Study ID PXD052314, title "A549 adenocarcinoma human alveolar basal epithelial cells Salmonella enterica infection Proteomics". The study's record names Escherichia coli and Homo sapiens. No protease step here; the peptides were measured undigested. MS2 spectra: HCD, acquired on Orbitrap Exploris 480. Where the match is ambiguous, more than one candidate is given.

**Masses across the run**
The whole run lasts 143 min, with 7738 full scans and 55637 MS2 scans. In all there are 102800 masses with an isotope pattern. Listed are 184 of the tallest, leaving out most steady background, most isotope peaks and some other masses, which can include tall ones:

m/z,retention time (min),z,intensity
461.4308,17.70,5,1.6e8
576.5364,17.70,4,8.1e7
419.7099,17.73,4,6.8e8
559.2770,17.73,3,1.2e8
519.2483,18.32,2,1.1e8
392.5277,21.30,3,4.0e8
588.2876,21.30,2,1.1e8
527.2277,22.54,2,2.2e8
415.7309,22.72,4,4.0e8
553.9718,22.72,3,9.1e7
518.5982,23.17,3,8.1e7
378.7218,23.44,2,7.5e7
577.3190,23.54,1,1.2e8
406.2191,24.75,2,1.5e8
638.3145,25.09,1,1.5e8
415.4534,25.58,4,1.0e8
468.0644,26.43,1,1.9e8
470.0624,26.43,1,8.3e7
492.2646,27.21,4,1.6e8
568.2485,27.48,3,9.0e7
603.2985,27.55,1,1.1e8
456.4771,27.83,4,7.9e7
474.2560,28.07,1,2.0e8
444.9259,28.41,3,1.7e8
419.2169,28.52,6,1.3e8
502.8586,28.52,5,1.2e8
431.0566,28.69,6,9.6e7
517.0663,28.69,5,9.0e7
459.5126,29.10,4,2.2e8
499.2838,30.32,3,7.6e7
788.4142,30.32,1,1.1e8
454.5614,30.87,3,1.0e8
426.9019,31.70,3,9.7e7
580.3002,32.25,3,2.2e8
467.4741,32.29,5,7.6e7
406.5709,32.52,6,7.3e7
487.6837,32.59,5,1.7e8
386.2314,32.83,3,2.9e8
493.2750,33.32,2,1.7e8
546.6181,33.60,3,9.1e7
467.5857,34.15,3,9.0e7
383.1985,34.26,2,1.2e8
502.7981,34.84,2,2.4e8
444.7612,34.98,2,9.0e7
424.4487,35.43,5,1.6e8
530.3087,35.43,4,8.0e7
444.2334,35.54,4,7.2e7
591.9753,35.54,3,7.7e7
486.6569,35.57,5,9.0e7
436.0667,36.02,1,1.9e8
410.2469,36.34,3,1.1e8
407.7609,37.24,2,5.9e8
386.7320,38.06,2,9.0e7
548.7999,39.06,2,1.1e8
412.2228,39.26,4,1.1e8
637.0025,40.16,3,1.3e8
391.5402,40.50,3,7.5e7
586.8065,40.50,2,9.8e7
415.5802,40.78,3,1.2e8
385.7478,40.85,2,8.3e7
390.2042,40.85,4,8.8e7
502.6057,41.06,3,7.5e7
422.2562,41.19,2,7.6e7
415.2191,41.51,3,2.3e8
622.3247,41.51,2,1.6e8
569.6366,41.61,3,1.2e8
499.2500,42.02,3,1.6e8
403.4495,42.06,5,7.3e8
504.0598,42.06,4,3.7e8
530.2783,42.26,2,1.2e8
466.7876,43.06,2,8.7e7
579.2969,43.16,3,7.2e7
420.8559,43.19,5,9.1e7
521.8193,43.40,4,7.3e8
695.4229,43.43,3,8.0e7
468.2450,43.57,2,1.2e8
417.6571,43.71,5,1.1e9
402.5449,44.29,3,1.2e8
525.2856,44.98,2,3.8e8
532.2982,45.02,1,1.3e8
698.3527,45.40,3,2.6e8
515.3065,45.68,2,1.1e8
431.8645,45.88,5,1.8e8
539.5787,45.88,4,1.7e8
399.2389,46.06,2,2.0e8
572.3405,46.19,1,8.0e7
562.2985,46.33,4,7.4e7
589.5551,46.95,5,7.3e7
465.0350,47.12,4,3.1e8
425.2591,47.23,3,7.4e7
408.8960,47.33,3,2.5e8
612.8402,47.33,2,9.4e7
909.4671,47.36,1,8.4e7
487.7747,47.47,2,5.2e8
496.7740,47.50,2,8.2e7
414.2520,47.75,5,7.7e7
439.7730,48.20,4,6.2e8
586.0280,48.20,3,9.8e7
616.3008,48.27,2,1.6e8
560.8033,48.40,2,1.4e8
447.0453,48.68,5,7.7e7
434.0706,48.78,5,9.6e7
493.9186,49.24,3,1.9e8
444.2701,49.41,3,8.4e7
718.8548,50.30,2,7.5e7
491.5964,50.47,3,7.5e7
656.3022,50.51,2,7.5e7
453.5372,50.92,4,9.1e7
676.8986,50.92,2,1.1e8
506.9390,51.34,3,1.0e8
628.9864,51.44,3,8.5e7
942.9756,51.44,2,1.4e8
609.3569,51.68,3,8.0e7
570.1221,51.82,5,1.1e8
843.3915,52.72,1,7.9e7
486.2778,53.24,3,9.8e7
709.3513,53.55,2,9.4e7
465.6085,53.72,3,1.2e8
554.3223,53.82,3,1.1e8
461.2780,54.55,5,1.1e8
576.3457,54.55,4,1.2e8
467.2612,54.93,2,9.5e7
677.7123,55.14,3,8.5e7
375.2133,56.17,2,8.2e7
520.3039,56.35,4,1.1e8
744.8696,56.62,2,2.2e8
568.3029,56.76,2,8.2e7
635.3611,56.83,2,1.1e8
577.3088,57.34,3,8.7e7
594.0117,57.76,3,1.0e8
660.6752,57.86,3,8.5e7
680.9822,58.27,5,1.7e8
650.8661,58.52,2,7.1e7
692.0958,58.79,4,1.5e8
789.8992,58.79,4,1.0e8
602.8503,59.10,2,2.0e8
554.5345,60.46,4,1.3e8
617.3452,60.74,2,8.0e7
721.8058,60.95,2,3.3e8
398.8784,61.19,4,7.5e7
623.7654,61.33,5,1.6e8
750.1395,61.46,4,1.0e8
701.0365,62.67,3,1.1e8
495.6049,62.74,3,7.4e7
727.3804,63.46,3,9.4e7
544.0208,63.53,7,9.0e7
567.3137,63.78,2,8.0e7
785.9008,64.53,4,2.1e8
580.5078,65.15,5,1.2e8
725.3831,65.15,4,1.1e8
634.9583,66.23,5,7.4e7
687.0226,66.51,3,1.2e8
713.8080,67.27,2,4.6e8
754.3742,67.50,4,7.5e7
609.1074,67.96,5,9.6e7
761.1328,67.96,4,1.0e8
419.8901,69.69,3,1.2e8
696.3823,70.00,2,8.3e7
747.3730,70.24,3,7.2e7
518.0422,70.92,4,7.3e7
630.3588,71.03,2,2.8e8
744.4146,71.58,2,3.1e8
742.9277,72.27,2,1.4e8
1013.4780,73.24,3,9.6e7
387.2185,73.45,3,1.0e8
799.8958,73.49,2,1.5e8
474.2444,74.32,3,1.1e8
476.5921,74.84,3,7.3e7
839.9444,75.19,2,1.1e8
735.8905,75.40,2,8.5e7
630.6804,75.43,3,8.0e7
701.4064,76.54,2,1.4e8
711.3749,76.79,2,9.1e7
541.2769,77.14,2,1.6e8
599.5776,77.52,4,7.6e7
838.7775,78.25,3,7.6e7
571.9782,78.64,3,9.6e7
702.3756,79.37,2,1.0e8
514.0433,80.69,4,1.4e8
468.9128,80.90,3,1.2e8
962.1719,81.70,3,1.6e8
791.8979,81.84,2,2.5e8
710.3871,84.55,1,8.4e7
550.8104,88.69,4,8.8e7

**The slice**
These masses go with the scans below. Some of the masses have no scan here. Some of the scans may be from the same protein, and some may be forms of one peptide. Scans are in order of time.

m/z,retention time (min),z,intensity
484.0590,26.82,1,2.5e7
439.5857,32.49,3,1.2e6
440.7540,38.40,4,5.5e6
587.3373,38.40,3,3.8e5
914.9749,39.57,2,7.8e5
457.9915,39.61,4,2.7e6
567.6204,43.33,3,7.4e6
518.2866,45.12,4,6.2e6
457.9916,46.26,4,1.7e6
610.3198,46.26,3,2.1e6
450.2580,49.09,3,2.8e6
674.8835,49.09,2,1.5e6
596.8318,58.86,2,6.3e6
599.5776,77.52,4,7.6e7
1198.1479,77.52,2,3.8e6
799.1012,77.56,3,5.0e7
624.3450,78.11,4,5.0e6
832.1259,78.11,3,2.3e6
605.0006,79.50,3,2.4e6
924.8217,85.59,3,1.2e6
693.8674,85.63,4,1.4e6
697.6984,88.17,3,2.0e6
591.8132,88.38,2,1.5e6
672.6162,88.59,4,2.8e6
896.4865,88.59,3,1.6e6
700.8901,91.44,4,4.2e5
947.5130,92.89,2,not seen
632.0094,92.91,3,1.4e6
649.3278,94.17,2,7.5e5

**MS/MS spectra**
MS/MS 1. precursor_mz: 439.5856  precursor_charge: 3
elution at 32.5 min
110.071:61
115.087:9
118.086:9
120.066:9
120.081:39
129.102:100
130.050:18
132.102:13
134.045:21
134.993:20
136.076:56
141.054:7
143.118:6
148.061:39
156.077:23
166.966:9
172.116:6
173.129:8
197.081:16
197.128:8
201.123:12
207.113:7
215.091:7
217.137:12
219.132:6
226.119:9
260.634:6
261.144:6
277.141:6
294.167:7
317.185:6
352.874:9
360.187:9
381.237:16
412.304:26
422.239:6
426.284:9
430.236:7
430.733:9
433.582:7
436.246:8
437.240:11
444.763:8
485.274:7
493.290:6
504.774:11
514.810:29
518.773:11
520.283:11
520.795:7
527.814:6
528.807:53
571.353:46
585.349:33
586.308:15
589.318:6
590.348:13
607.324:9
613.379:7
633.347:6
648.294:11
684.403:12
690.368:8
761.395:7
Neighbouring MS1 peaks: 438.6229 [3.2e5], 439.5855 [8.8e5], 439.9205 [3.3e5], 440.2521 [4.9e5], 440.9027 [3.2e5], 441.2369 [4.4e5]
Assignments:
110.071 imm H
528.807 b9++
148.061 y1
585.349 b10++
130.050 y1-H2O
590.348 y10++
684.403 y6
444.763 b7++
436.246 b7-NH3++
433.582 precursor-H2O+++
294.167 b2
260.634 b4++
261.144 y2
277.141 b2-NH3
633.347 b5
493.290 b8++
Top hit: HRPELVRPALE [firm, 99%]

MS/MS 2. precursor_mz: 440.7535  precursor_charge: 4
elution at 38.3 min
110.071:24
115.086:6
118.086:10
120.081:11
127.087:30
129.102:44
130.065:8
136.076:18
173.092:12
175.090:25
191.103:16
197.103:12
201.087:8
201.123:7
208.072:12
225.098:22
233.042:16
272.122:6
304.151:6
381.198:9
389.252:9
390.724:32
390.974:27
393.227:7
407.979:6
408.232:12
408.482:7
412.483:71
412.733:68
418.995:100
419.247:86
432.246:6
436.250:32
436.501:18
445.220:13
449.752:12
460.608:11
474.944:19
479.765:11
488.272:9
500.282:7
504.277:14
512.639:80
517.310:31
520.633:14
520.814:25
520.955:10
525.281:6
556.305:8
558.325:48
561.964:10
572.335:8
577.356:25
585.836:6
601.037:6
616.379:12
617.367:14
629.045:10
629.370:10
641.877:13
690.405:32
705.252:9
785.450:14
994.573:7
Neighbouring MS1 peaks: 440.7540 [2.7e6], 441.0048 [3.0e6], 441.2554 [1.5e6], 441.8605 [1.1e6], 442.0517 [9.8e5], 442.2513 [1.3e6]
Assignments:
418.995 y14++++
419.247 y14++++ iso1
512.639 y13+++
558.325 y14+++
436.250 precursor-H2O++++
690.405 y12++
520.814 y9++
577.356 y10++
110.071 imm H
225.098 b2
436.501 precursor-NH3++++
191.103 b3++
504.277 y4
617.367 y5
785.450 y7
641.877 y11++
197.103 a2
479.765 b8-NH3++
460.608 y12+++
381.198 b3
488.272 b8++
393.227 y7++
201.123 y2-H2O
304.151 b5++
Top hit: SHRPELVRPALERSL [firm, 99%]

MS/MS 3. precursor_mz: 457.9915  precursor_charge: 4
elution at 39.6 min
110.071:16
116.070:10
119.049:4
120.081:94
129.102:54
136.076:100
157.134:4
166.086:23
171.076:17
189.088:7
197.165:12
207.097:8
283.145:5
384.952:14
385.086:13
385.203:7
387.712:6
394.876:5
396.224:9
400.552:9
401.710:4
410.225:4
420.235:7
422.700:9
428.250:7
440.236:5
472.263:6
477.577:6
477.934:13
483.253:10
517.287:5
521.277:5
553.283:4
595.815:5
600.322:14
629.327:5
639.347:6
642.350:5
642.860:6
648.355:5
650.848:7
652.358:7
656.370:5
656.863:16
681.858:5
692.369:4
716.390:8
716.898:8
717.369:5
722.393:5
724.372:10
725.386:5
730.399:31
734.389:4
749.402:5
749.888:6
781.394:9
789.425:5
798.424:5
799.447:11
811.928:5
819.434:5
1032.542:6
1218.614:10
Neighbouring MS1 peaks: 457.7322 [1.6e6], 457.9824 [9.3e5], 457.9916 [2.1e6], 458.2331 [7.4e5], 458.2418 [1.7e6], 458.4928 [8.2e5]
Assignments:
136.076 imm Y
120.081 imm F
730.399 b13++
656.863 b12++
600.322 b11++
400.552 b11+++
207.097 y2
189.088 y2-H2O
428.250 b4
648.355 b12-NH3++
629.327 y10++
811.928 b14++
Top hit: KIADGSVKREDIFYTS [good, 90%]

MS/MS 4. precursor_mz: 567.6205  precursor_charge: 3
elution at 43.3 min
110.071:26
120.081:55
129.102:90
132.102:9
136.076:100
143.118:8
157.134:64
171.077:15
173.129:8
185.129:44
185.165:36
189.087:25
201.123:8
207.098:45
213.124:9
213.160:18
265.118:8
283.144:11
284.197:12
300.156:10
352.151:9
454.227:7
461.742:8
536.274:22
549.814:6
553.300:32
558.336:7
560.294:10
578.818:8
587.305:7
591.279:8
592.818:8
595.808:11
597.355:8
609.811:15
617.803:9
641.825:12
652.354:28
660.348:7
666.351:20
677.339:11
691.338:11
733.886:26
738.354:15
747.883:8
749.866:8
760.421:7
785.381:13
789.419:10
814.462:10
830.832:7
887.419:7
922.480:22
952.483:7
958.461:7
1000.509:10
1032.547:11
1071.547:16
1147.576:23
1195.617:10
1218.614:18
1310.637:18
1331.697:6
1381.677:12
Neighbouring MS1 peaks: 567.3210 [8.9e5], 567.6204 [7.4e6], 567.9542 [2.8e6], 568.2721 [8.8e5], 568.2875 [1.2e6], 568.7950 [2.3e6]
Against scan 3, this peptide measures about 128.10 Da lighter. Shared peaks include scan 3's y2. Moved by the same mass, divided by the ion's charge: that scan's b4 to 300.156 (b3 here), b11++ to 536.274 (b10++ here), b12++ to 592.818 (b11++ here), b13++ to 666.351 (b12++ here), b14++ to 747.883 (b13++ here).
Assignments:
136.076 imm Y
157.134 a2
120.081 imm F
207.098 y2
185.129 b2
189.087 y2-H2O
536.274 b10++
666.351 b12++
1071.547 b10
785.381 y14-H2O++
300.156 b3
352.151 y3-H2O
592.818 b11++
749.866 y13-H2O++
747.883 b13++
1331.697 b12
Top hit: IADGSVKREDIFYTS [good, 90%]

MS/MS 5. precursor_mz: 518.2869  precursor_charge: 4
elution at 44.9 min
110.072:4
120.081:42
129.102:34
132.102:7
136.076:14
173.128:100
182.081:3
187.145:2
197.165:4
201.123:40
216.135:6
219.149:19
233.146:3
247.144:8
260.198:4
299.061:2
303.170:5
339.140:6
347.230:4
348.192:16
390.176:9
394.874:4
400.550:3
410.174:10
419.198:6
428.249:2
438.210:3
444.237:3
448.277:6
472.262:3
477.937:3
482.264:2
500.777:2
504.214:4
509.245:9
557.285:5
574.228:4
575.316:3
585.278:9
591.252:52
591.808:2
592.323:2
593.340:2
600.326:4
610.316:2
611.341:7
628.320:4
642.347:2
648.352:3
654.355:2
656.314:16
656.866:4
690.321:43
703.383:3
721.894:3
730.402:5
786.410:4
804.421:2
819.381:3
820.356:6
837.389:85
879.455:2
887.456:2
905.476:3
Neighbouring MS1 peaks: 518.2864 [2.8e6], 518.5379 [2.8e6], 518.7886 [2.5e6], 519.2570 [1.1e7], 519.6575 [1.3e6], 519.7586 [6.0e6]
Relative to scan 3, this peptide measures about 241.18 Da heavier. Shared peaks include scan 3's b4, b11++, b11+++, b12++ and b13++. Shifted by that mass: that scan's y2 to 448.277 (y4 here).
Assignments:
120.081 imm F
136.076 imm Y
611.341 y5
132.102 y1
448.277 y4
730.402 b13++
656.866 b12++
600.326 b11++
260.198 y2
347.230 y3
400.550 b11+++
575.316 b15+++
721.894 b13-NH3++
648.352 b12-NH3++
591.808 b11-NH3++
879.455 y15++
610.316 y16+++
428.249 b4
593.340 y5-H2O
654.355 b7-NH3
Top hit: KIADGSVKREDIFYTSKL [firm, 99%]
Another precursor seems to contribute: SLFVSNHAY/2 at m/z 519.26, with y1 182.081, b2 201.123, b3 348.192, y3 390.176, y5 591.252, y6 690.321, y7 837.389

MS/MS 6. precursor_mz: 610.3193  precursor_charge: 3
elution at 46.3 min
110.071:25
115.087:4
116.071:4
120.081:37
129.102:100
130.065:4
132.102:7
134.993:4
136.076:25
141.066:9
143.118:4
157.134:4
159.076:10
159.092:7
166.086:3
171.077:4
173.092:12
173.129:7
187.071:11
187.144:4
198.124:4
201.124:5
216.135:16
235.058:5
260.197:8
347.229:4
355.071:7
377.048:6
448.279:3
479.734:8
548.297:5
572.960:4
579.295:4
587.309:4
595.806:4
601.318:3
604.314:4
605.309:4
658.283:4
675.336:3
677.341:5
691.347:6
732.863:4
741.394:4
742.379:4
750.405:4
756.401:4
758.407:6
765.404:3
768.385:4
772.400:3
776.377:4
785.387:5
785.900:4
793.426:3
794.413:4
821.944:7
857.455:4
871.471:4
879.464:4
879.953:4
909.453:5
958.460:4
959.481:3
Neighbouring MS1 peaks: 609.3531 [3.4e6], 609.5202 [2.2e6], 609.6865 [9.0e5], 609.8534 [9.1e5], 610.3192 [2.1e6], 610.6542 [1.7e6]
Compared with scan 5, the neutral mass is about 241.18 Da lighter. Recurring here: scan 5's y1, y2, y3, y4 and y15++. Shifted by that mass, divided by the ion's charge: scan 5's b4 to 187.071 (b2 here), b11++ to 479.734 (b9++ here).
Assignments:
120.081 imm F
136.076 imm Y
187.071 b2
159.076 a2
479.734 b9++
260.197 y2
821.944 y14++
132.102 y1
758.407 y6
691.347 b12++
548.297 y14+++
785.387 b14++
879.464 y15++
732.863 b13-H2O++
604.314 precursor-H2O+++
347.229 y3
958.460 b9
776.377 b14-H2O++
448.279 y4
793.426 y13++
Top hit: ADGSVKREDIFYTSKL [firm, 99%]

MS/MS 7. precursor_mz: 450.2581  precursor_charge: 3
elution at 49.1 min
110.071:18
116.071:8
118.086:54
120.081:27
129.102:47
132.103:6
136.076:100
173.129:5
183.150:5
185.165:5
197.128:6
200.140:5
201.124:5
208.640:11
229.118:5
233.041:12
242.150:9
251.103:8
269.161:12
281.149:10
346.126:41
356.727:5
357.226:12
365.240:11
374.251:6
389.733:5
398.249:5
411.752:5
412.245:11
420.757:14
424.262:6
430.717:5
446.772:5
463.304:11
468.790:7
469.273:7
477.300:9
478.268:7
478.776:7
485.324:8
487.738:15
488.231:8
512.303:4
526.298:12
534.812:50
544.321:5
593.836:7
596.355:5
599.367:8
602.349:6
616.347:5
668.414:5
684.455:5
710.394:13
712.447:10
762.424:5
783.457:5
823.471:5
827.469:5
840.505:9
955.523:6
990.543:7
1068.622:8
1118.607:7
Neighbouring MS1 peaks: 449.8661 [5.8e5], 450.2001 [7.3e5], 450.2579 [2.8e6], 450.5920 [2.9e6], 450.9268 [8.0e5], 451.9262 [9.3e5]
Assignments:
136.076 imm Y
118.086 y1
534.812 b9++
420.757 b7++
526.298 b9-NH3++
357.226 b3
412.245 b7-NH3++
712.447 b6
281.149 y2
840.505 b7
242.150 LQ internal
477.300 b8++
1068.622 b9
485.324 b4
599.367 b5
468.790 b8-NH3++
823.471 b7-NH3
229.118 LD internal
616.347 b10++
411.752 b7-H2O++
684.455 a6
544.321 y9-H2O++
173.129 SL-CO internal
356.727 b6++
201.124 SL internal
Top hit: RSLKNLQLDYV [firm, 99%]

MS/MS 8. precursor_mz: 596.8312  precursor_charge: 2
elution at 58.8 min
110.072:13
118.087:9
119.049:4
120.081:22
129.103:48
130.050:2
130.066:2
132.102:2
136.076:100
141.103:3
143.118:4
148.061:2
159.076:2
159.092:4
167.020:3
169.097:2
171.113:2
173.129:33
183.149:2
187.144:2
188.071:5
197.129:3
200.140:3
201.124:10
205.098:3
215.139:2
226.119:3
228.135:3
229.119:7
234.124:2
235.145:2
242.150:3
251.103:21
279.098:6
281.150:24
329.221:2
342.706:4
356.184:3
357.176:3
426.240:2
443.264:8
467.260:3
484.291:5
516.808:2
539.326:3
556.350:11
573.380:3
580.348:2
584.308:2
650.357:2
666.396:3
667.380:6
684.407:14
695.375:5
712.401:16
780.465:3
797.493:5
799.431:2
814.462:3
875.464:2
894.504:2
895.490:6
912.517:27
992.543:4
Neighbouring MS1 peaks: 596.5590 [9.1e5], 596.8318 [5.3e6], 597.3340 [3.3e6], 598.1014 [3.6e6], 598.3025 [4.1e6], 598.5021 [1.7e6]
Compared with scan 7, this peptide measures about 156.10 Da lighter. Shared peaks include that scan's y1 and y2. Shifted by that mass: that scan's b3 to 201.124 (b2 here), b4 to 329.221 (b3 here), b5 to 443.264 (b4 here), b6 to 556.350 (b5 here), b7 to 684.407 (b6 here).
Assignments:
136.076 imm Y
173.129 a2
912.517 b8
281.150 y2
251.103 DY-CO internal
684.407 b6
556.350 b5
201.124 b2
118.087 y1
443.264 b4
229.119 LD internal
279.098 DY internal
895.490 b8-NH3
667.380 b6-NH3
797.493 b7
484.291 KNLQ internal
992.543 y8
342.706 b6++
200.140 NL-CO internal
357.176 QLD internal
780.465 b7-NH3
539.326 b5-NH3
228.135 NL internal
242.150 LQ internal
666.396 b6-H2O
894.504 b8-H2O
426.240 b4-NH3
329.221 b3
Top hit: SLKNLQLDYV [firm, 99%]

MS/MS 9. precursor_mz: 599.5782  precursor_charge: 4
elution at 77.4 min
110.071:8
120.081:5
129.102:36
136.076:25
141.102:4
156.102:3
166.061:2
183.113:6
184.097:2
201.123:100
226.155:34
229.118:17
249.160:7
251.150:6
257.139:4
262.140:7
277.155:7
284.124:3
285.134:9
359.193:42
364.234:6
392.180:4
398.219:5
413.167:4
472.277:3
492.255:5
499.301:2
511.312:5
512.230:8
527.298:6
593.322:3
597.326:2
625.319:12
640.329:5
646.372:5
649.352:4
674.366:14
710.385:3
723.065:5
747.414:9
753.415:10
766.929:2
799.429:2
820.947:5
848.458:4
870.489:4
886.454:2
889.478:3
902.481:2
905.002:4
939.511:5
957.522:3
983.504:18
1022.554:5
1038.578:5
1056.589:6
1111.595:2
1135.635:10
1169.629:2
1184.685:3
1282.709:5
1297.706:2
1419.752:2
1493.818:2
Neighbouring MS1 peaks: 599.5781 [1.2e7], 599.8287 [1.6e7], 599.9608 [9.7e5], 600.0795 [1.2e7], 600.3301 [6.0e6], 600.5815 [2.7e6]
Assignments:
201.123 a2
359.193 y3
226.155 KP internal
136.076 imm Y
983.504 y9
229.118 b2
625.319 PGEEVI internal
285.134 HF internal
747.414 y14++
110.071 imm H
262.140 y2
249.160 LY-CO internal
277.155 LY internal
251.150 IH internal
527.298 YLIH internal
364.234 LIH internal
492.255 y9++
398.219 IHF internal
820.947 y15++
120.081 imm F
723.065 y19+++
413.167 PGEE internal
848.458 b15++
257.139 HF-CO internal
392.180 b3
649.352 y12++
472.277 y4
593.322 b10++
284.124 PGE internal
889.478 y16++
1111.595 y10
1493.818 y14
597.326 y11-NH3++
886.454 y8
1297.706 y12
902.481 b7
Top hit: DLYLIHFPVSVKPGEEVIPKD [firm, 99%]

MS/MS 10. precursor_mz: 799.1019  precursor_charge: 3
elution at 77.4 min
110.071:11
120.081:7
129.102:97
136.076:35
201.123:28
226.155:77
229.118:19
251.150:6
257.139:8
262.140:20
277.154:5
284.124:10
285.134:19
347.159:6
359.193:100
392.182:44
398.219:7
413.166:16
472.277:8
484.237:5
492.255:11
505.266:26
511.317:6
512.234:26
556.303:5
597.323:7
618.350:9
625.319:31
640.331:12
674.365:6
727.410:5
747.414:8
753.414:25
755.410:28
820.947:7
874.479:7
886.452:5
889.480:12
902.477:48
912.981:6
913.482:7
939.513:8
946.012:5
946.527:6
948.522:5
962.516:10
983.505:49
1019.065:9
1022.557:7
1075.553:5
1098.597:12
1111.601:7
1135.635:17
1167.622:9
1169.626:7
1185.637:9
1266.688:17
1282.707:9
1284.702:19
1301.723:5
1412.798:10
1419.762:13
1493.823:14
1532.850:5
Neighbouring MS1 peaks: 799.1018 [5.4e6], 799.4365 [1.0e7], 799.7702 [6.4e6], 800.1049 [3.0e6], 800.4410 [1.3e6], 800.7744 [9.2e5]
Same neutral mass as scan 9, at another charge and at about the same time. Shared peaks include scan 9's y8, y9, y9++, y10, y14, y14++, y15++ and y16++.
Assignments:
359.193 y3
226.155 KP internal
983.505 y9
902.477 b7
392.182 b3
136.076 imm Y
625.319 PGEEVI internal
755.410 b6
201.123 a2
505.266 b4
512.234 PGEEV internal
262.140 y2
229.118 b2
1284.702 b11
285.134 HF internal
1266.688 b11-H2O
413.166 PGEE internal
1493.823 y14
1098.597 b9
889.480 y16++
110.071 imm H
492.255 y9++
962.516 b17++
284.124 PGE internal
1412.798 b12
1167.622 b10-H2O
618.350 b5
1185.637 b10
1019.065 b18++
472.277 y4
747.414 y14++
257.139 HF-CO internal
820.947 y15++
597.323 y11-NH3++
398.219 IHF internal
120.081 imm F
913.482 b16++ iso1
874.479 a7
1111.601 y10
912.981 b16++
251.150 IH internal
727.410 a6
277.154 LY internal
886.452 y8
946.012 y17++
556.303 y10++
Top hit: DLYLIHFPVSVKPGEEVIPKD [firm, 99%]

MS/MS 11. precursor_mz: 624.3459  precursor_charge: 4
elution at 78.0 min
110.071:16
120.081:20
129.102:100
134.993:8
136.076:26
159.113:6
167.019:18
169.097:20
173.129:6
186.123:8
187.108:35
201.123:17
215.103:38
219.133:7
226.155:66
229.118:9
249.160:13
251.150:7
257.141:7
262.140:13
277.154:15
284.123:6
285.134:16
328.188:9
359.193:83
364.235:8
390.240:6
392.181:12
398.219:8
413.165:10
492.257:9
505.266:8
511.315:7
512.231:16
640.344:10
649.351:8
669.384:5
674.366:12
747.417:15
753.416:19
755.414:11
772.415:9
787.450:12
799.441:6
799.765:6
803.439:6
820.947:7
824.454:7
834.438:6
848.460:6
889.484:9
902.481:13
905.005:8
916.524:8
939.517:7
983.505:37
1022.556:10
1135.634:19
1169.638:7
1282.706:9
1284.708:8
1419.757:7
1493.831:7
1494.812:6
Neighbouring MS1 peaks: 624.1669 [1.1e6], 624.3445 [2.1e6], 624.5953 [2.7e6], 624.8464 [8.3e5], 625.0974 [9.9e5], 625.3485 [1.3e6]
Relative to scan 10, this peptide measures about 99.07 Da heavier. The peaks in common include scan 10's y2, y3, y9, y9++, y14, y14++, y15++ and y16++. Shifted by that mass: that scan's b2 to 328.188 (b3 here), b10 to 1284.708 (b11 here).
Assignments:
359.193 y3
215.103 b2
983.505 y9
187.108 a2
136.076 imm Y
120.081 imm F
110.071 imm H
747.417 y14++
262.140 y2
392.181 DLY internal
413.165 PGEE internal
640.344 y12-H2O++
492.257 y9++
328.188 b3
889.484 y16++
505.266 DLYL internal
398.219 IHF internal
649.351 y12++
1284.708 b11
364.235 LIH internal
820.947 y15++
1493.831 y14
824.454 b15-H2O++
390.240 LYL internal
284.123 PGE internal
Top hit: VDLYLIHFPVSVKPGEEVIPKD [good, 90%]

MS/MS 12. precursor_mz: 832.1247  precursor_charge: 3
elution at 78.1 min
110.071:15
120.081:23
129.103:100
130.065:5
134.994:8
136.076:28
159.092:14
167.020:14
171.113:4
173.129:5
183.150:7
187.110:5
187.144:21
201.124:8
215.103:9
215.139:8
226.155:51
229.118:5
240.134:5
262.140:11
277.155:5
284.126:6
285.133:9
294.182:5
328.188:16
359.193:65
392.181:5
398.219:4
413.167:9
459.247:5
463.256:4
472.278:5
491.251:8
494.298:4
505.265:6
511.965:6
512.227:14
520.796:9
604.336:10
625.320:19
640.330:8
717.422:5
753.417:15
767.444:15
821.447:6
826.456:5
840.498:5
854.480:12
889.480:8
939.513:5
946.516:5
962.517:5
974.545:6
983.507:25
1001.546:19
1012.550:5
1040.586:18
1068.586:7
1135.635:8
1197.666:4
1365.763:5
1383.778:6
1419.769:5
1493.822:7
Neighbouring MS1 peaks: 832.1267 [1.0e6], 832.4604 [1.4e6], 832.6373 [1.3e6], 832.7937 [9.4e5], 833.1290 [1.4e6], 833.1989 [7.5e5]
The same neutral mass as scan 11, at another charge and at about the same time. Shared peaks include scan 11's b2, b3, y2, y3, y9, y14 and y16++.
Assignments:
359.193 y3
136.076 imm Y
983.507 y9
120.081 imm F
1001.546 b8
625.320 PGEEVI internal
328.188 b3
110.071 imm H
854.480 b7
262.140 y2
604.336 b5
413.167 PGEE internal
215.103 b2
491.251 b4
889.480 y16++
1493.822 y14
1068.586 b19++
505.265 DLYL internal
284.126 PGE internal
1383.778 b12
1365.763 b12-H2O
187.110 a2
472.278 y4
962.517 b17++
826.456 precursor-NH3+++
717.422 b6
392.181 DLY internal
1197.666 b10
463.256 a4
398.219 IHF internal
Top hit: VDLYLIHFPVSVKPGEEVIPKD [firm, 99%]

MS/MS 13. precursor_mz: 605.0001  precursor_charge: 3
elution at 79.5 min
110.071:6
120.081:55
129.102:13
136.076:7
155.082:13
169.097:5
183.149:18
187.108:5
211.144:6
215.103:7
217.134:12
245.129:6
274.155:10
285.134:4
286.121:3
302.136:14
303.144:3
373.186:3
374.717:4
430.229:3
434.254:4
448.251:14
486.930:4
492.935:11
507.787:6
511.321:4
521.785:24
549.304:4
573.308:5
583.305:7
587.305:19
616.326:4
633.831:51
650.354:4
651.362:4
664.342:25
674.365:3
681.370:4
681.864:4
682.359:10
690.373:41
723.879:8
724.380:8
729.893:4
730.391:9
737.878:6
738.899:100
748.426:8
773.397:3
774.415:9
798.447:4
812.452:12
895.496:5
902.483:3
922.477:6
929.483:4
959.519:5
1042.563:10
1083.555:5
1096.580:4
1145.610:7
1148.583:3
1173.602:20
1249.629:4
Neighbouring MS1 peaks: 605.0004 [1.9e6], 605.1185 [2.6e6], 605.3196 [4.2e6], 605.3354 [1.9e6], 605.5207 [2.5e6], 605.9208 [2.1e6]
Relative to scan 12, the neutral mass is about 681.37 Da lighter. The peaks in common include that scan's b2. Moved by the same mass: that scan's y9 to 302.136 (y3 here), y14 to 812.452 (y8 here).
Assignments:
120.081 imm F
302.136 y3
812.452 y8
215.103 b2
136.076 imm Y
110.071 imm H
187.108 a2
959.519 y9
1096.580 y10
616.326 y6
430.229 y4
Top hit: VDLYLIHFPVSVKPGE [good, 90%]

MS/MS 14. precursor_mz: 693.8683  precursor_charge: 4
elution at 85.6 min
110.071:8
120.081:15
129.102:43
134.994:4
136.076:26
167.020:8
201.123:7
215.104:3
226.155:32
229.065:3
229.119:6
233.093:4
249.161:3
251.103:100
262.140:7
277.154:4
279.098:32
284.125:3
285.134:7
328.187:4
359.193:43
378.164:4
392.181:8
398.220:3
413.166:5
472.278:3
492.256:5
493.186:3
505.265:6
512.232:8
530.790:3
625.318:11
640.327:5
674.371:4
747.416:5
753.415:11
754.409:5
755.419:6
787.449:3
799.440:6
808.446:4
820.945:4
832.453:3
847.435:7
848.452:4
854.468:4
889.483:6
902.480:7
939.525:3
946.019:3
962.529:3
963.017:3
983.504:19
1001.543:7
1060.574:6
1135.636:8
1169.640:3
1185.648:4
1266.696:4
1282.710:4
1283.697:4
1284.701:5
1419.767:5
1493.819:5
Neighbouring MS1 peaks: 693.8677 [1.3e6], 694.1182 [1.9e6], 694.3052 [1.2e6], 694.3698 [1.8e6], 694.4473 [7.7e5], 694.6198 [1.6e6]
Against scan 11, this peptide measures about 278.09 Da heavier. The peaks in common include scan 11's y2, y3, y9, y9++, y14, y14++, y15++ and y16++. Moved by the same mass: that scan's b2 to 493.186 (b4 here).
Assignments:
251.103 a2
359.193 y3
279.098 b2
226.155 KP internal
136.076 imm Y
983.504 y9
120.081 imm F
625.318 PGEEVI internal
512.232 PGEEV internal
110.071 imm H
392.181 DLY internal
262.140 y2
285.134 HF internal
201.123 DL-CO internal
889.483 y16++
505.265 DLYL internal
229.119 DL internal
747.416 y14++
1493.819 y14
413.166 PGEE internal
640.327 b10++
492.256 y9++
378.164 b3
277.154 LY internal
328.187 VDL internal
820.945 y15++
284.125 PGE internal
398.220 IHF internal
215.104 VD internal
472.278 y4
249.161 LY-CO internal
493.186 b4
946.019 y17++
Top hit: DYVDLYLIHFPVSVKPGEEVIPKD [good, 90%]

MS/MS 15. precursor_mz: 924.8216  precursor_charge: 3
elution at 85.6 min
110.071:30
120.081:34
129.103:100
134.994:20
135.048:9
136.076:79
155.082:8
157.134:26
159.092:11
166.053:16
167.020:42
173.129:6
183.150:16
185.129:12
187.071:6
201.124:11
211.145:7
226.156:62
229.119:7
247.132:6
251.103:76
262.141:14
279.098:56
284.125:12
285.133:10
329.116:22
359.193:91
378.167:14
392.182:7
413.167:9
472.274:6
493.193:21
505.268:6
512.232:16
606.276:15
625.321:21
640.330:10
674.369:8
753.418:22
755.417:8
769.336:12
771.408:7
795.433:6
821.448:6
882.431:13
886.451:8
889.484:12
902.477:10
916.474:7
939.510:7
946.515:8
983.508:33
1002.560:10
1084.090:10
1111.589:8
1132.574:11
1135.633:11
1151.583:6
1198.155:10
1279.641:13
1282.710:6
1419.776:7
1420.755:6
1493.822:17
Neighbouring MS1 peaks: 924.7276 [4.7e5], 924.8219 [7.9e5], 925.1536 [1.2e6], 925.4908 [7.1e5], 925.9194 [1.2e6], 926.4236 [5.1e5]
Same neutral mass as scan 14, in a different charge state and at about the same time. Shared peaks include scan 14's b4, b10++, y2, y3, y4, y9, y14 and y16++.
Assignments:
359.193 y3
136.076 imm Y
251.103 a2
226.156 KP internal
279.098 b2
120.081 imm F
983.508 y9
110.071 imm H
493.193 b4
625.321 PGEEVI internal
1493.822 y14
183.150 IP-CO internal
512.232 PGEEV internal
606.276 b5
262.141 y2
378.167 b3
1279.641 b10
882.431 b7
769.336 b6
284.125 PGE internal
889.484 y16++
201.124 DL-CO internal
1132.574 b9
285.133 HF internal
1002.560 y18++
640.330 b10++
1084.090 y19++
1198.155 y21++
413.167 PGEE internal
886.451 y8
1111.589 y10
155.082 PG internal
392.182 DLY internal
211.145 IP internal
229.119 DL internal
187.071 GE internal
472.274 y4
505.268 DLYL internal
Top hit: DYVDLYLIHFPVSVKPGEEVIPKD [firm, 99%]

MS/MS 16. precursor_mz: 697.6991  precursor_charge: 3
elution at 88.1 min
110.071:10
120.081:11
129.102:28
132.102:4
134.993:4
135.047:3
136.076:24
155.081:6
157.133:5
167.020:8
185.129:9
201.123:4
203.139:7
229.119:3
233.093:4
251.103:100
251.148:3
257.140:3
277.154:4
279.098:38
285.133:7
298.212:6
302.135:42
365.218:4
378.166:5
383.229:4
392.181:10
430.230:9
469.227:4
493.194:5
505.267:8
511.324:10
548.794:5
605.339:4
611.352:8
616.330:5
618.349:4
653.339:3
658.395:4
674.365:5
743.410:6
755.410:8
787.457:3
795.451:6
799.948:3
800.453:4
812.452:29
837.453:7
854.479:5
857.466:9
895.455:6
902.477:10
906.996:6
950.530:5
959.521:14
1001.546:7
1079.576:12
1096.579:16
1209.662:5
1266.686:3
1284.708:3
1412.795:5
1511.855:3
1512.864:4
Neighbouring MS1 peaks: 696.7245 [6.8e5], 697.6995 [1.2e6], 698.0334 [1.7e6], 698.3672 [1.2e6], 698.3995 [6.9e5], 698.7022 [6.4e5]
Relative to scan 13, the neutral mass is about 278.10 Da heavier. The peaks in common include that scan's y3, y4, y6, y8, y9 and y10. Shifted by that mass: scan 13's b2 to 493.194 (b4 here).
Assignments:
251.103 a2
302.135 y3
279.098 b2
812.452 y8
136.076 imm Y
1096.579 y10
959.521 y9
120.081 imm F
392.181 DLY internal
511.324 PVSVK internal
110.071 imm H
857.466 y15++
430.230 y4
505.267 DLYL internal
285.133 HF internal
155.081 PG internal
743.410 y13++
906.996 y16++
548.794 y10++
1209.662 y11
493.194 b4
378.166 b3
616.330 y6
201.123 DL-CO internal
383.229 PVSV internal
800.453 y14++ iso1
605.339 y11++
277.154 LY internal
799.948 y14++
251.148 IH internal
257.140 HF-CO internal
229.119 DL internal
Top hit: DYVDLYLIHFPVSVKPGE [firm, 99%]

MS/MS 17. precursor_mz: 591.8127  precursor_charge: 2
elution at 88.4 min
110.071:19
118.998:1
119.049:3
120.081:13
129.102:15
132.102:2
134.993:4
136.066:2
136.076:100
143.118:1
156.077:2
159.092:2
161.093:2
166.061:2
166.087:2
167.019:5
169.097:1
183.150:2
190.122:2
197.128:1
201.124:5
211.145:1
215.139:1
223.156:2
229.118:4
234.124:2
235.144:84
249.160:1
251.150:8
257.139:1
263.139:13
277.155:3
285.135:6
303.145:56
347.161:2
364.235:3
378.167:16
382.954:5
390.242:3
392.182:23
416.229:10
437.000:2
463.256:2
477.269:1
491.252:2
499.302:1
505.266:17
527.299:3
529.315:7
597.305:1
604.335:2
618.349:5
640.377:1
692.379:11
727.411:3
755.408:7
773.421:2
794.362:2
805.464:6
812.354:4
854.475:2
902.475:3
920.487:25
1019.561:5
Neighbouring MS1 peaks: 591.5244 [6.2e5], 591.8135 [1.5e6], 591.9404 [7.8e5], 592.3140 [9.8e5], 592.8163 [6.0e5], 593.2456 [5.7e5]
Assignments:
136.076 imm Y
235.144 a2
303.145 y2
920.487 y7
392.182 DLY internal
110.071 imm H
505.266 DLYL internal
378.167 b3
263.139 b2
120.081 imm F
692.379 y5
416.229 y3
251.150 IH internal
529.315 y4
805.464 y6
285.135 y2-H2O
1019.561 y8
201.124 DL-CO internal
229.118 DL internal
277.155 LY internal
902.475 y7-H2O
364.235 LIH internal
527.299 YLIH internal
390.242 LYL internal
166.087 y1
491.252 b4
223.156 IH-CO internal
463.256 a4
249.160 LY-CO internal
Top hit: YVDLYLIHF [tentative, 50%]; alternatively YVDLYLLHF [tentative, 50%]
Leucine and isoleucine cannot be told apart here.

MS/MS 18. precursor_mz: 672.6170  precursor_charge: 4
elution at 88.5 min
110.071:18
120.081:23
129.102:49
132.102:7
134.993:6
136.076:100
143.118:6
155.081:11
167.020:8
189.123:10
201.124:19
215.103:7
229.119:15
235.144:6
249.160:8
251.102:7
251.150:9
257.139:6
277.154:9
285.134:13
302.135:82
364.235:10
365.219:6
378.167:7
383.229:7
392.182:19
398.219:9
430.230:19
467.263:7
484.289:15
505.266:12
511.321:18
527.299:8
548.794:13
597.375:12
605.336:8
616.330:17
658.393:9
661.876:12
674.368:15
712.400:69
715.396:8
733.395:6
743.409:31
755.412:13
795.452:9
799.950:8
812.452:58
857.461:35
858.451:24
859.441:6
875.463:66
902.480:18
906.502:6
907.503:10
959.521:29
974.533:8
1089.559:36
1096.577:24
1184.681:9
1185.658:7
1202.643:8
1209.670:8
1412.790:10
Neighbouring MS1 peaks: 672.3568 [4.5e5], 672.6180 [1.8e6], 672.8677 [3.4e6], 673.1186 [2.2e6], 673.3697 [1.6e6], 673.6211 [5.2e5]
Against scan 16, the neutral mass is about 596.36 Da heavier. The peaks in common include scan 16's y9, y10, y10++, y11, y11++, y13++, y14++ and y15++. Shifted by that mass: that scan's b2 to 875.463 (b7 here), b3 to 974.533 (b8 here), b4 to 1089.559 (b9 here).
Assignments:
136.076 imm Y
302.135 y3
712.400 b6
875.463 b7
812.452 y8
1089.559 b9
857.461 y15++
743.409 y13++
959.521 y9
1096.577 y10
120.081 imm F
430.230 y4
201.124 LD-CO internal
392.182 LDY internal
511.321 PVSVK internal
110.071 imm H
616.330 y6
229.119 LD internal
484.289 b4
285.134 HF internal
548.794 y10++
505.266 DLYL internal
597.375 b5
661.876 y12++
155.081 PG internal
364.235 LIH internal
398.219 y8-NH3++
277.154 LY internal
251.150 IH internal
605.336 y11++
715.396 y7
249.160 LY-CO internal
527.299 YLIH internal
974.533 b8
1209.670 y11
799.950 y14++
1202.643 b10
215.103 VD internal
383.229 PVSV internal
378.167 DYV internal
467.263 b4-NH3
257.139 HF-CO internal
Top hit: KNLQLDYVDLYLIHFPVSVKPGE [firm, 99%]

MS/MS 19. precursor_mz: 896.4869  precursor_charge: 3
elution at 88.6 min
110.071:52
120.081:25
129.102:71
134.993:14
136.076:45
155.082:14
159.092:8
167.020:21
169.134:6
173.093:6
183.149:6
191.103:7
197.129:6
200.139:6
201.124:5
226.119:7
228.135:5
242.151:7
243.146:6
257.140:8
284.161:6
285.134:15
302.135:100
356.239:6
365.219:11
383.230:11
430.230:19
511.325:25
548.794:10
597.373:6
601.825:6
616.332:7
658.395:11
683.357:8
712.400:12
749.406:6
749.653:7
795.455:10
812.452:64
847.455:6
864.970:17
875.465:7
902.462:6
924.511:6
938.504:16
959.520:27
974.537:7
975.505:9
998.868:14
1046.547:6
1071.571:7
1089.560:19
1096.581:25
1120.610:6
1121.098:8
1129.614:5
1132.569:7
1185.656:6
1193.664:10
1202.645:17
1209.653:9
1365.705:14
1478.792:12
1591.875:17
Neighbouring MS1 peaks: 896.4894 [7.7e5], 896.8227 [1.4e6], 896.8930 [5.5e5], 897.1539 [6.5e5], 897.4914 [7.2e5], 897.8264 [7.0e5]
Same neutral mass as scan 18, at another charge and at about the same time. Shared peaks include that scan's b10, y3, y4, y6, y8, y9, y10 and y10++.
Assignments:
302.135 y3
812.452 y8
110.071 imm H
136.076 imm Y
959.520 y9
511.325 PVSVK internal
120.081 imm F
1096.581 y10
1089.560 b9
430.230 y4
1202.645 b10
1591.875 b13
864.970 b14++
938.504 b15++
285.134 HF internal
1365.705 b11
155.082 PG internal
1478.792 b12
712.400 b6
383.230 PVSV internal
1193.664 b20++
548.794 y10++
683.357 b11++
257.140 HF-CO internal
1121.098 b19-NH3++
875.465 b7
226.119 b2-NH3
974.537 b8
1071.571 b18-NH3++
242.151 LQ internal
616.332 y6
197.129 PV internal
1120.610 b19-H2O++
169.134 PV-CO internal
597.373 b5
284.161 PVS internal
601.825 b10++
243.146 b2
200.139 NL-CO internal
228.135 NL internal
1129.614 b19++
Top hit: KNLQLDYVDLYLIHFPVSVKPGE [firm, 99%]

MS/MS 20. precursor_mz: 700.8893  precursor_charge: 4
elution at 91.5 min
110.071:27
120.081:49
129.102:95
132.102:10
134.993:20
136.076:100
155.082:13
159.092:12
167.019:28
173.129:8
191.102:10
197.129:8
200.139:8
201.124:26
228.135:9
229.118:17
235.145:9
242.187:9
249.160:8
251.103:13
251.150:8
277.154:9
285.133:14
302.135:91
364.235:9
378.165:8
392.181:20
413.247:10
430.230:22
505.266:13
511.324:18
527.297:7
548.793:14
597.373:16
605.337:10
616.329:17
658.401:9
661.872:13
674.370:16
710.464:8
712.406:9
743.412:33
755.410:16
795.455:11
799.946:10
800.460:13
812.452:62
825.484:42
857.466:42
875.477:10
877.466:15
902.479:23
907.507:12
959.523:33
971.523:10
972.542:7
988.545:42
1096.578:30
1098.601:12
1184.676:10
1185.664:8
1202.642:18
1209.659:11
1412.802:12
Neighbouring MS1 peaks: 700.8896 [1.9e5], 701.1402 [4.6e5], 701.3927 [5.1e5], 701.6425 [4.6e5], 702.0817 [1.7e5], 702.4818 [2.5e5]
Relative to scan 18, this peptide measures about 113.09 Da heavier. Recurring here: scan 18's y10, y10++, y11, y11++, y12++, y13++, y14++ and y15++. Shifted by that mass: that scan's b4 to 597.373 (b5 here), b5 to 710.464 (b6 here), b6 to 825.484 (b7 here), b7 to 988.545 (b8 here), b9 to 1202.642 (b10 here).
Assignments:
136.076 imm Y
302.135 y3
812.452 y8
120.081 imm F
825.484 b7
857.466 y15++
988.545 b8
743.412 y13++
959.523 y9
1096.578 y10
110.071 imm H
201.124 LD-CO internal
430.230 y4
392.181 LDY internal
511.324 PVSVK internal
1202.642 b10
229.118 LD internal
616.329 y6
597.373 b5
548.793 y10++
285.133 HF internal
505.266 DLYL internal
661.872 y12++
155.082 PG internal
1209.659 y11
605.337 y11++
413.247 b7++
971.523 b8-NH3
799.946 y14++
277.154 LY internal
242.187 b2
364.235 LIH internal
228.135 NL internal
251.150 IH internal
710.464 b6
197.129 PV internal
200.139 NL-CO internal
378.165 DYV internal
249.160 LY-CO internal
527.297 YLIH internal
Top hit: LKNLQLDYVDLYLIHFPVSVKPGE [firm, 98%]

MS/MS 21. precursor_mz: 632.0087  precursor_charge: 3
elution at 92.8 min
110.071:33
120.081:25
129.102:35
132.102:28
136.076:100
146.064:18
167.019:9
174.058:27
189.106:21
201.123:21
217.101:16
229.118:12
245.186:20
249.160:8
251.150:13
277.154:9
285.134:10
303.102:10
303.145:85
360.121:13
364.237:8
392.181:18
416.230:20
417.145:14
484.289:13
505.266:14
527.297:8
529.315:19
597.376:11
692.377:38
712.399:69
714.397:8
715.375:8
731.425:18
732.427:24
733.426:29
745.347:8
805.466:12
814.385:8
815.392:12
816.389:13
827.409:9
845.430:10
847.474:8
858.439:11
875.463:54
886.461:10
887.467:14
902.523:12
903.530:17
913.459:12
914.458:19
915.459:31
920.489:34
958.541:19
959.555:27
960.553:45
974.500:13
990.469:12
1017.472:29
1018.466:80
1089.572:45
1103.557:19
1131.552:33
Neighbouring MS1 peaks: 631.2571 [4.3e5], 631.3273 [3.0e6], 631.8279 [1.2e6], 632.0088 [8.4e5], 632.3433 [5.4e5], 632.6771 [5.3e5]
Compared with scan 19, this peptide measures about 793.43 Da lighter. The peaks in common include that scan's b5, b6 and b7. Moved by the same mass: that scan's y10 to 303.145 (y2 here).
Assignments:
136.076 imm Y
303.145 y2
712.399 b6
875.463 b7
692.377 y5
920.489 y7
110.071 imm H
120.081 imm F
416.230 y3
529.315 y4
392.181 LDY internal
505.266 DLYL internal
484.289 b4
805.466 y6
597.376 b5
858.439 b7-NH3
285.134 y2-H2O
847.474 a7
527.297 YLIH internal
364.237 LIH internal
Top hit: KNLQLDYVDLYLIHF [firm, 99%]

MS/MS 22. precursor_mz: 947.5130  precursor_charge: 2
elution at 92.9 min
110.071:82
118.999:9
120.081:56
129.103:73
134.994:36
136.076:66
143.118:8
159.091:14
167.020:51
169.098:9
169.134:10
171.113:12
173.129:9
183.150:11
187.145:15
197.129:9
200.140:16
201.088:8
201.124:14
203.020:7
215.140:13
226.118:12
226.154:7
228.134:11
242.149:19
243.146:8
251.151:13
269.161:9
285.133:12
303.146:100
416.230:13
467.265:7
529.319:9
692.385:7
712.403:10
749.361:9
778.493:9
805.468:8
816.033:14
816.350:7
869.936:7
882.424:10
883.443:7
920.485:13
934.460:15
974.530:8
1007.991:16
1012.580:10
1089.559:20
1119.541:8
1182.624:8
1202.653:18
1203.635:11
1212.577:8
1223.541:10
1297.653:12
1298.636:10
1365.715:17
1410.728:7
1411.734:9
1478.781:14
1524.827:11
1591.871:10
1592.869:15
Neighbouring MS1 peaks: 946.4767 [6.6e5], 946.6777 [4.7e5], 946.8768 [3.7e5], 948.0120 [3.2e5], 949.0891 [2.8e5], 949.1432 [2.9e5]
Same neutral mass as scan 21, in a different charge state and at about the same time. Shared peaks include that scan's b6, y2, y3, y4, y5, y6 and y7.
Assignments:
303.146 y2
110.071 imm H
136.076 imm Y
120.081 imm F
1089.559 b9
242.149 LQ internal
1202.653 b10
1365.715 b11
200.140 NL-CO internal
1592.869 b13 iso1
1478.781 b12
920.485 y7
416.230 y3
251.151 IH internal
285.133 y2-H2O
226.118 b2-NH3
1297.653 y10
228.134 NL internal
1591.871 b13
712.403 b6
1411.734 y11 iso1
529.319 y4
1182.624 y9
243.146 b2
805.468 y6
974.530 b8
1410.728 y11
692.385 y5
467.265 b4-NH3
Top hit: KNLQLDYVDLYLIHF [firm, 99%]

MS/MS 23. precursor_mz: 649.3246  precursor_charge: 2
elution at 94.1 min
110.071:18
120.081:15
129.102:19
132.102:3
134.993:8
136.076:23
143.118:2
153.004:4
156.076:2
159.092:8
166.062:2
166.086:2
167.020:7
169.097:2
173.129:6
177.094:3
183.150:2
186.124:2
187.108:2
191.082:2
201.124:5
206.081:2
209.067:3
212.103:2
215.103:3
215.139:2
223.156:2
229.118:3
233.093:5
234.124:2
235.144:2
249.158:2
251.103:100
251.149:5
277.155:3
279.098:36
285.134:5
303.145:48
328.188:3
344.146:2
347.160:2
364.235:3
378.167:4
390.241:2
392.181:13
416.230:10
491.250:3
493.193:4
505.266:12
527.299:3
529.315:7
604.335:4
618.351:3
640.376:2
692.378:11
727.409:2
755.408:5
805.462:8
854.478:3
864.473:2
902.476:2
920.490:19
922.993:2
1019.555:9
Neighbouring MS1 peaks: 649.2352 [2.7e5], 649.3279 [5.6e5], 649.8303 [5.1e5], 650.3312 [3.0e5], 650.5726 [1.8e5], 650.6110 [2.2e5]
Assignments:
251.103 a2
303.145 y2
279.098 b2
136.076 imm Y
920.490 y7
110.071 imm H
120.081 imm F
392.181 DLY internal
505.266 DLYL internal
692.378 y5
416.230 y3
1019.555 y8
805.462 y6
529.315 y4
251.149 IH internal
201.124 DL-CO internal
285.134 y2-H2O
493.193 b4
378.167 b3
277.155 LY internal
215.103 VD internal
229.118 DL internal
527.299 YLIH internal
328.188 VDL internal
364.235 LIH internal
491.250 YVDL internal
187.108 VD-CO internal
390.241 LYL internal
249.158 LY-CO internal
223.156 IH-CO internal
166.086 y1
902.476 y7-H2O
Top hit: DYVDLYLIHF [tentative, 50%]; alternatively DYVDLYLLHF [tentative, 50%]
Leucine and isoleucine cannot be told apart here.

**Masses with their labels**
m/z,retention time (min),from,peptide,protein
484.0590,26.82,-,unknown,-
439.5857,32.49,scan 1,HRPELVRPALE,AKR1C1 (or a close relative)
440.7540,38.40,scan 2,SHRPELVRPALERSL,AKR1C1 (or a close relative)
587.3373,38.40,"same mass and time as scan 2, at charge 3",SHRPELVRPALERSL,AKR1C1 (or a close relative)
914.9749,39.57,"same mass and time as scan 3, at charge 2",KIADGSVKREDIFYTS,AKR1C1 (or a close relative)
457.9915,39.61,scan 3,KIADGSVKREDIFYTS,AKR1C1 (or a close relative)
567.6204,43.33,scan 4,IADGSVKREDIFYTS,AKR1C1 (or a close relative)
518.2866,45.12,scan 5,KIADGSVKREDIFYTSKL,AKR1C1 (or a close relative)
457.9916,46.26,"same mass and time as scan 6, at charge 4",ADGSVKREDIFYTSKL,AKR1C1 (or a close relative)
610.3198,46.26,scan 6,ADGSVKREDIFYTSKL,AKR1C1 (or a close relative)
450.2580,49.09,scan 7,RSLKNLQLDYV,AKR1C1 (or a close relative)
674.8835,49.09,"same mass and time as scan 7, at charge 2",RSLKNLQLDYV,AKR1C1 (or a close relative)
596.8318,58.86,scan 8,SLKNLQLDYV,AKR1C1 (or a close relative)
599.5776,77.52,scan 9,DLYLIHFPVSVKPGEEVIPKD,AKR1C1 (or a close relative)
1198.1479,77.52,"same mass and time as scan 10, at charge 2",DLYLIHFPVSVKPGEEVIPKD,AKR1C1 (or a close relative)
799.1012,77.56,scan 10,DLYLIHFPVSVKPGEEVIPKD,AKR1C1 (or a close relative)
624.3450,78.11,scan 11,VDLYLIHFPVSVKPGEEVIPKD,AKR1C1 (or a close relative)
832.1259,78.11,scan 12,VDLYLIHFPVSVKPGEEVIPKD,AKR1C1 (or a close relative)
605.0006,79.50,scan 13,VDLYLIHFPVSVKPGE,AKR1C1 (or a close relative)
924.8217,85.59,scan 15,DYVDLYLIHFPVSVKPGEEVIPKD,AKR1C1 (or a close relative)
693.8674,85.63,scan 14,DYVDLYLIHFPVSVKPGEEVIPKD,AKR1C1 (or a close relative)
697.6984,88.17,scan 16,DYVDLYLIHFPVSVKPGE,AKR1C1 (or a close relative)
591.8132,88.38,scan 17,YVDLYLIHF (I or L uncertain),AKR1C1 (or a close relative)
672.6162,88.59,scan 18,KNLQLDYVDLYLIHFPVSVKPGE,AKR1C1 (or a close relative)
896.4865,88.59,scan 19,KNLQLDYVDLYLIHFPVSVKPGE,AKR1C1 (or a close relative)
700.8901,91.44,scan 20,LKNLQLDYVDLYLIHFPVSVKPGE,AKR1C1 (or a close relative)
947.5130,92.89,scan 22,KNLQLDYVDLYLIHF,AKR1C1 (or a close relative)
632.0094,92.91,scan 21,KNLQLDYVDLYLIHF,AKR1C1 (or a close relative)
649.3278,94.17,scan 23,DYVDLYLIHF (I or L uncertain),AKR1C1 (or a close relative)

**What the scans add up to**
- Scans 1, 2, 3, 4, 5, 6, 7, 8, 9, 10, 11, 12, 13, 14, 15, 16, 17, 18, 19, 20, 21, 22 and 23: 18 peptides of Aldo-keto reductase family 1 member C1 (AKR1C1, Q04828). These scans cover residues 68-85 and 89-132 of its 323 residues. Each could also come from a close relative.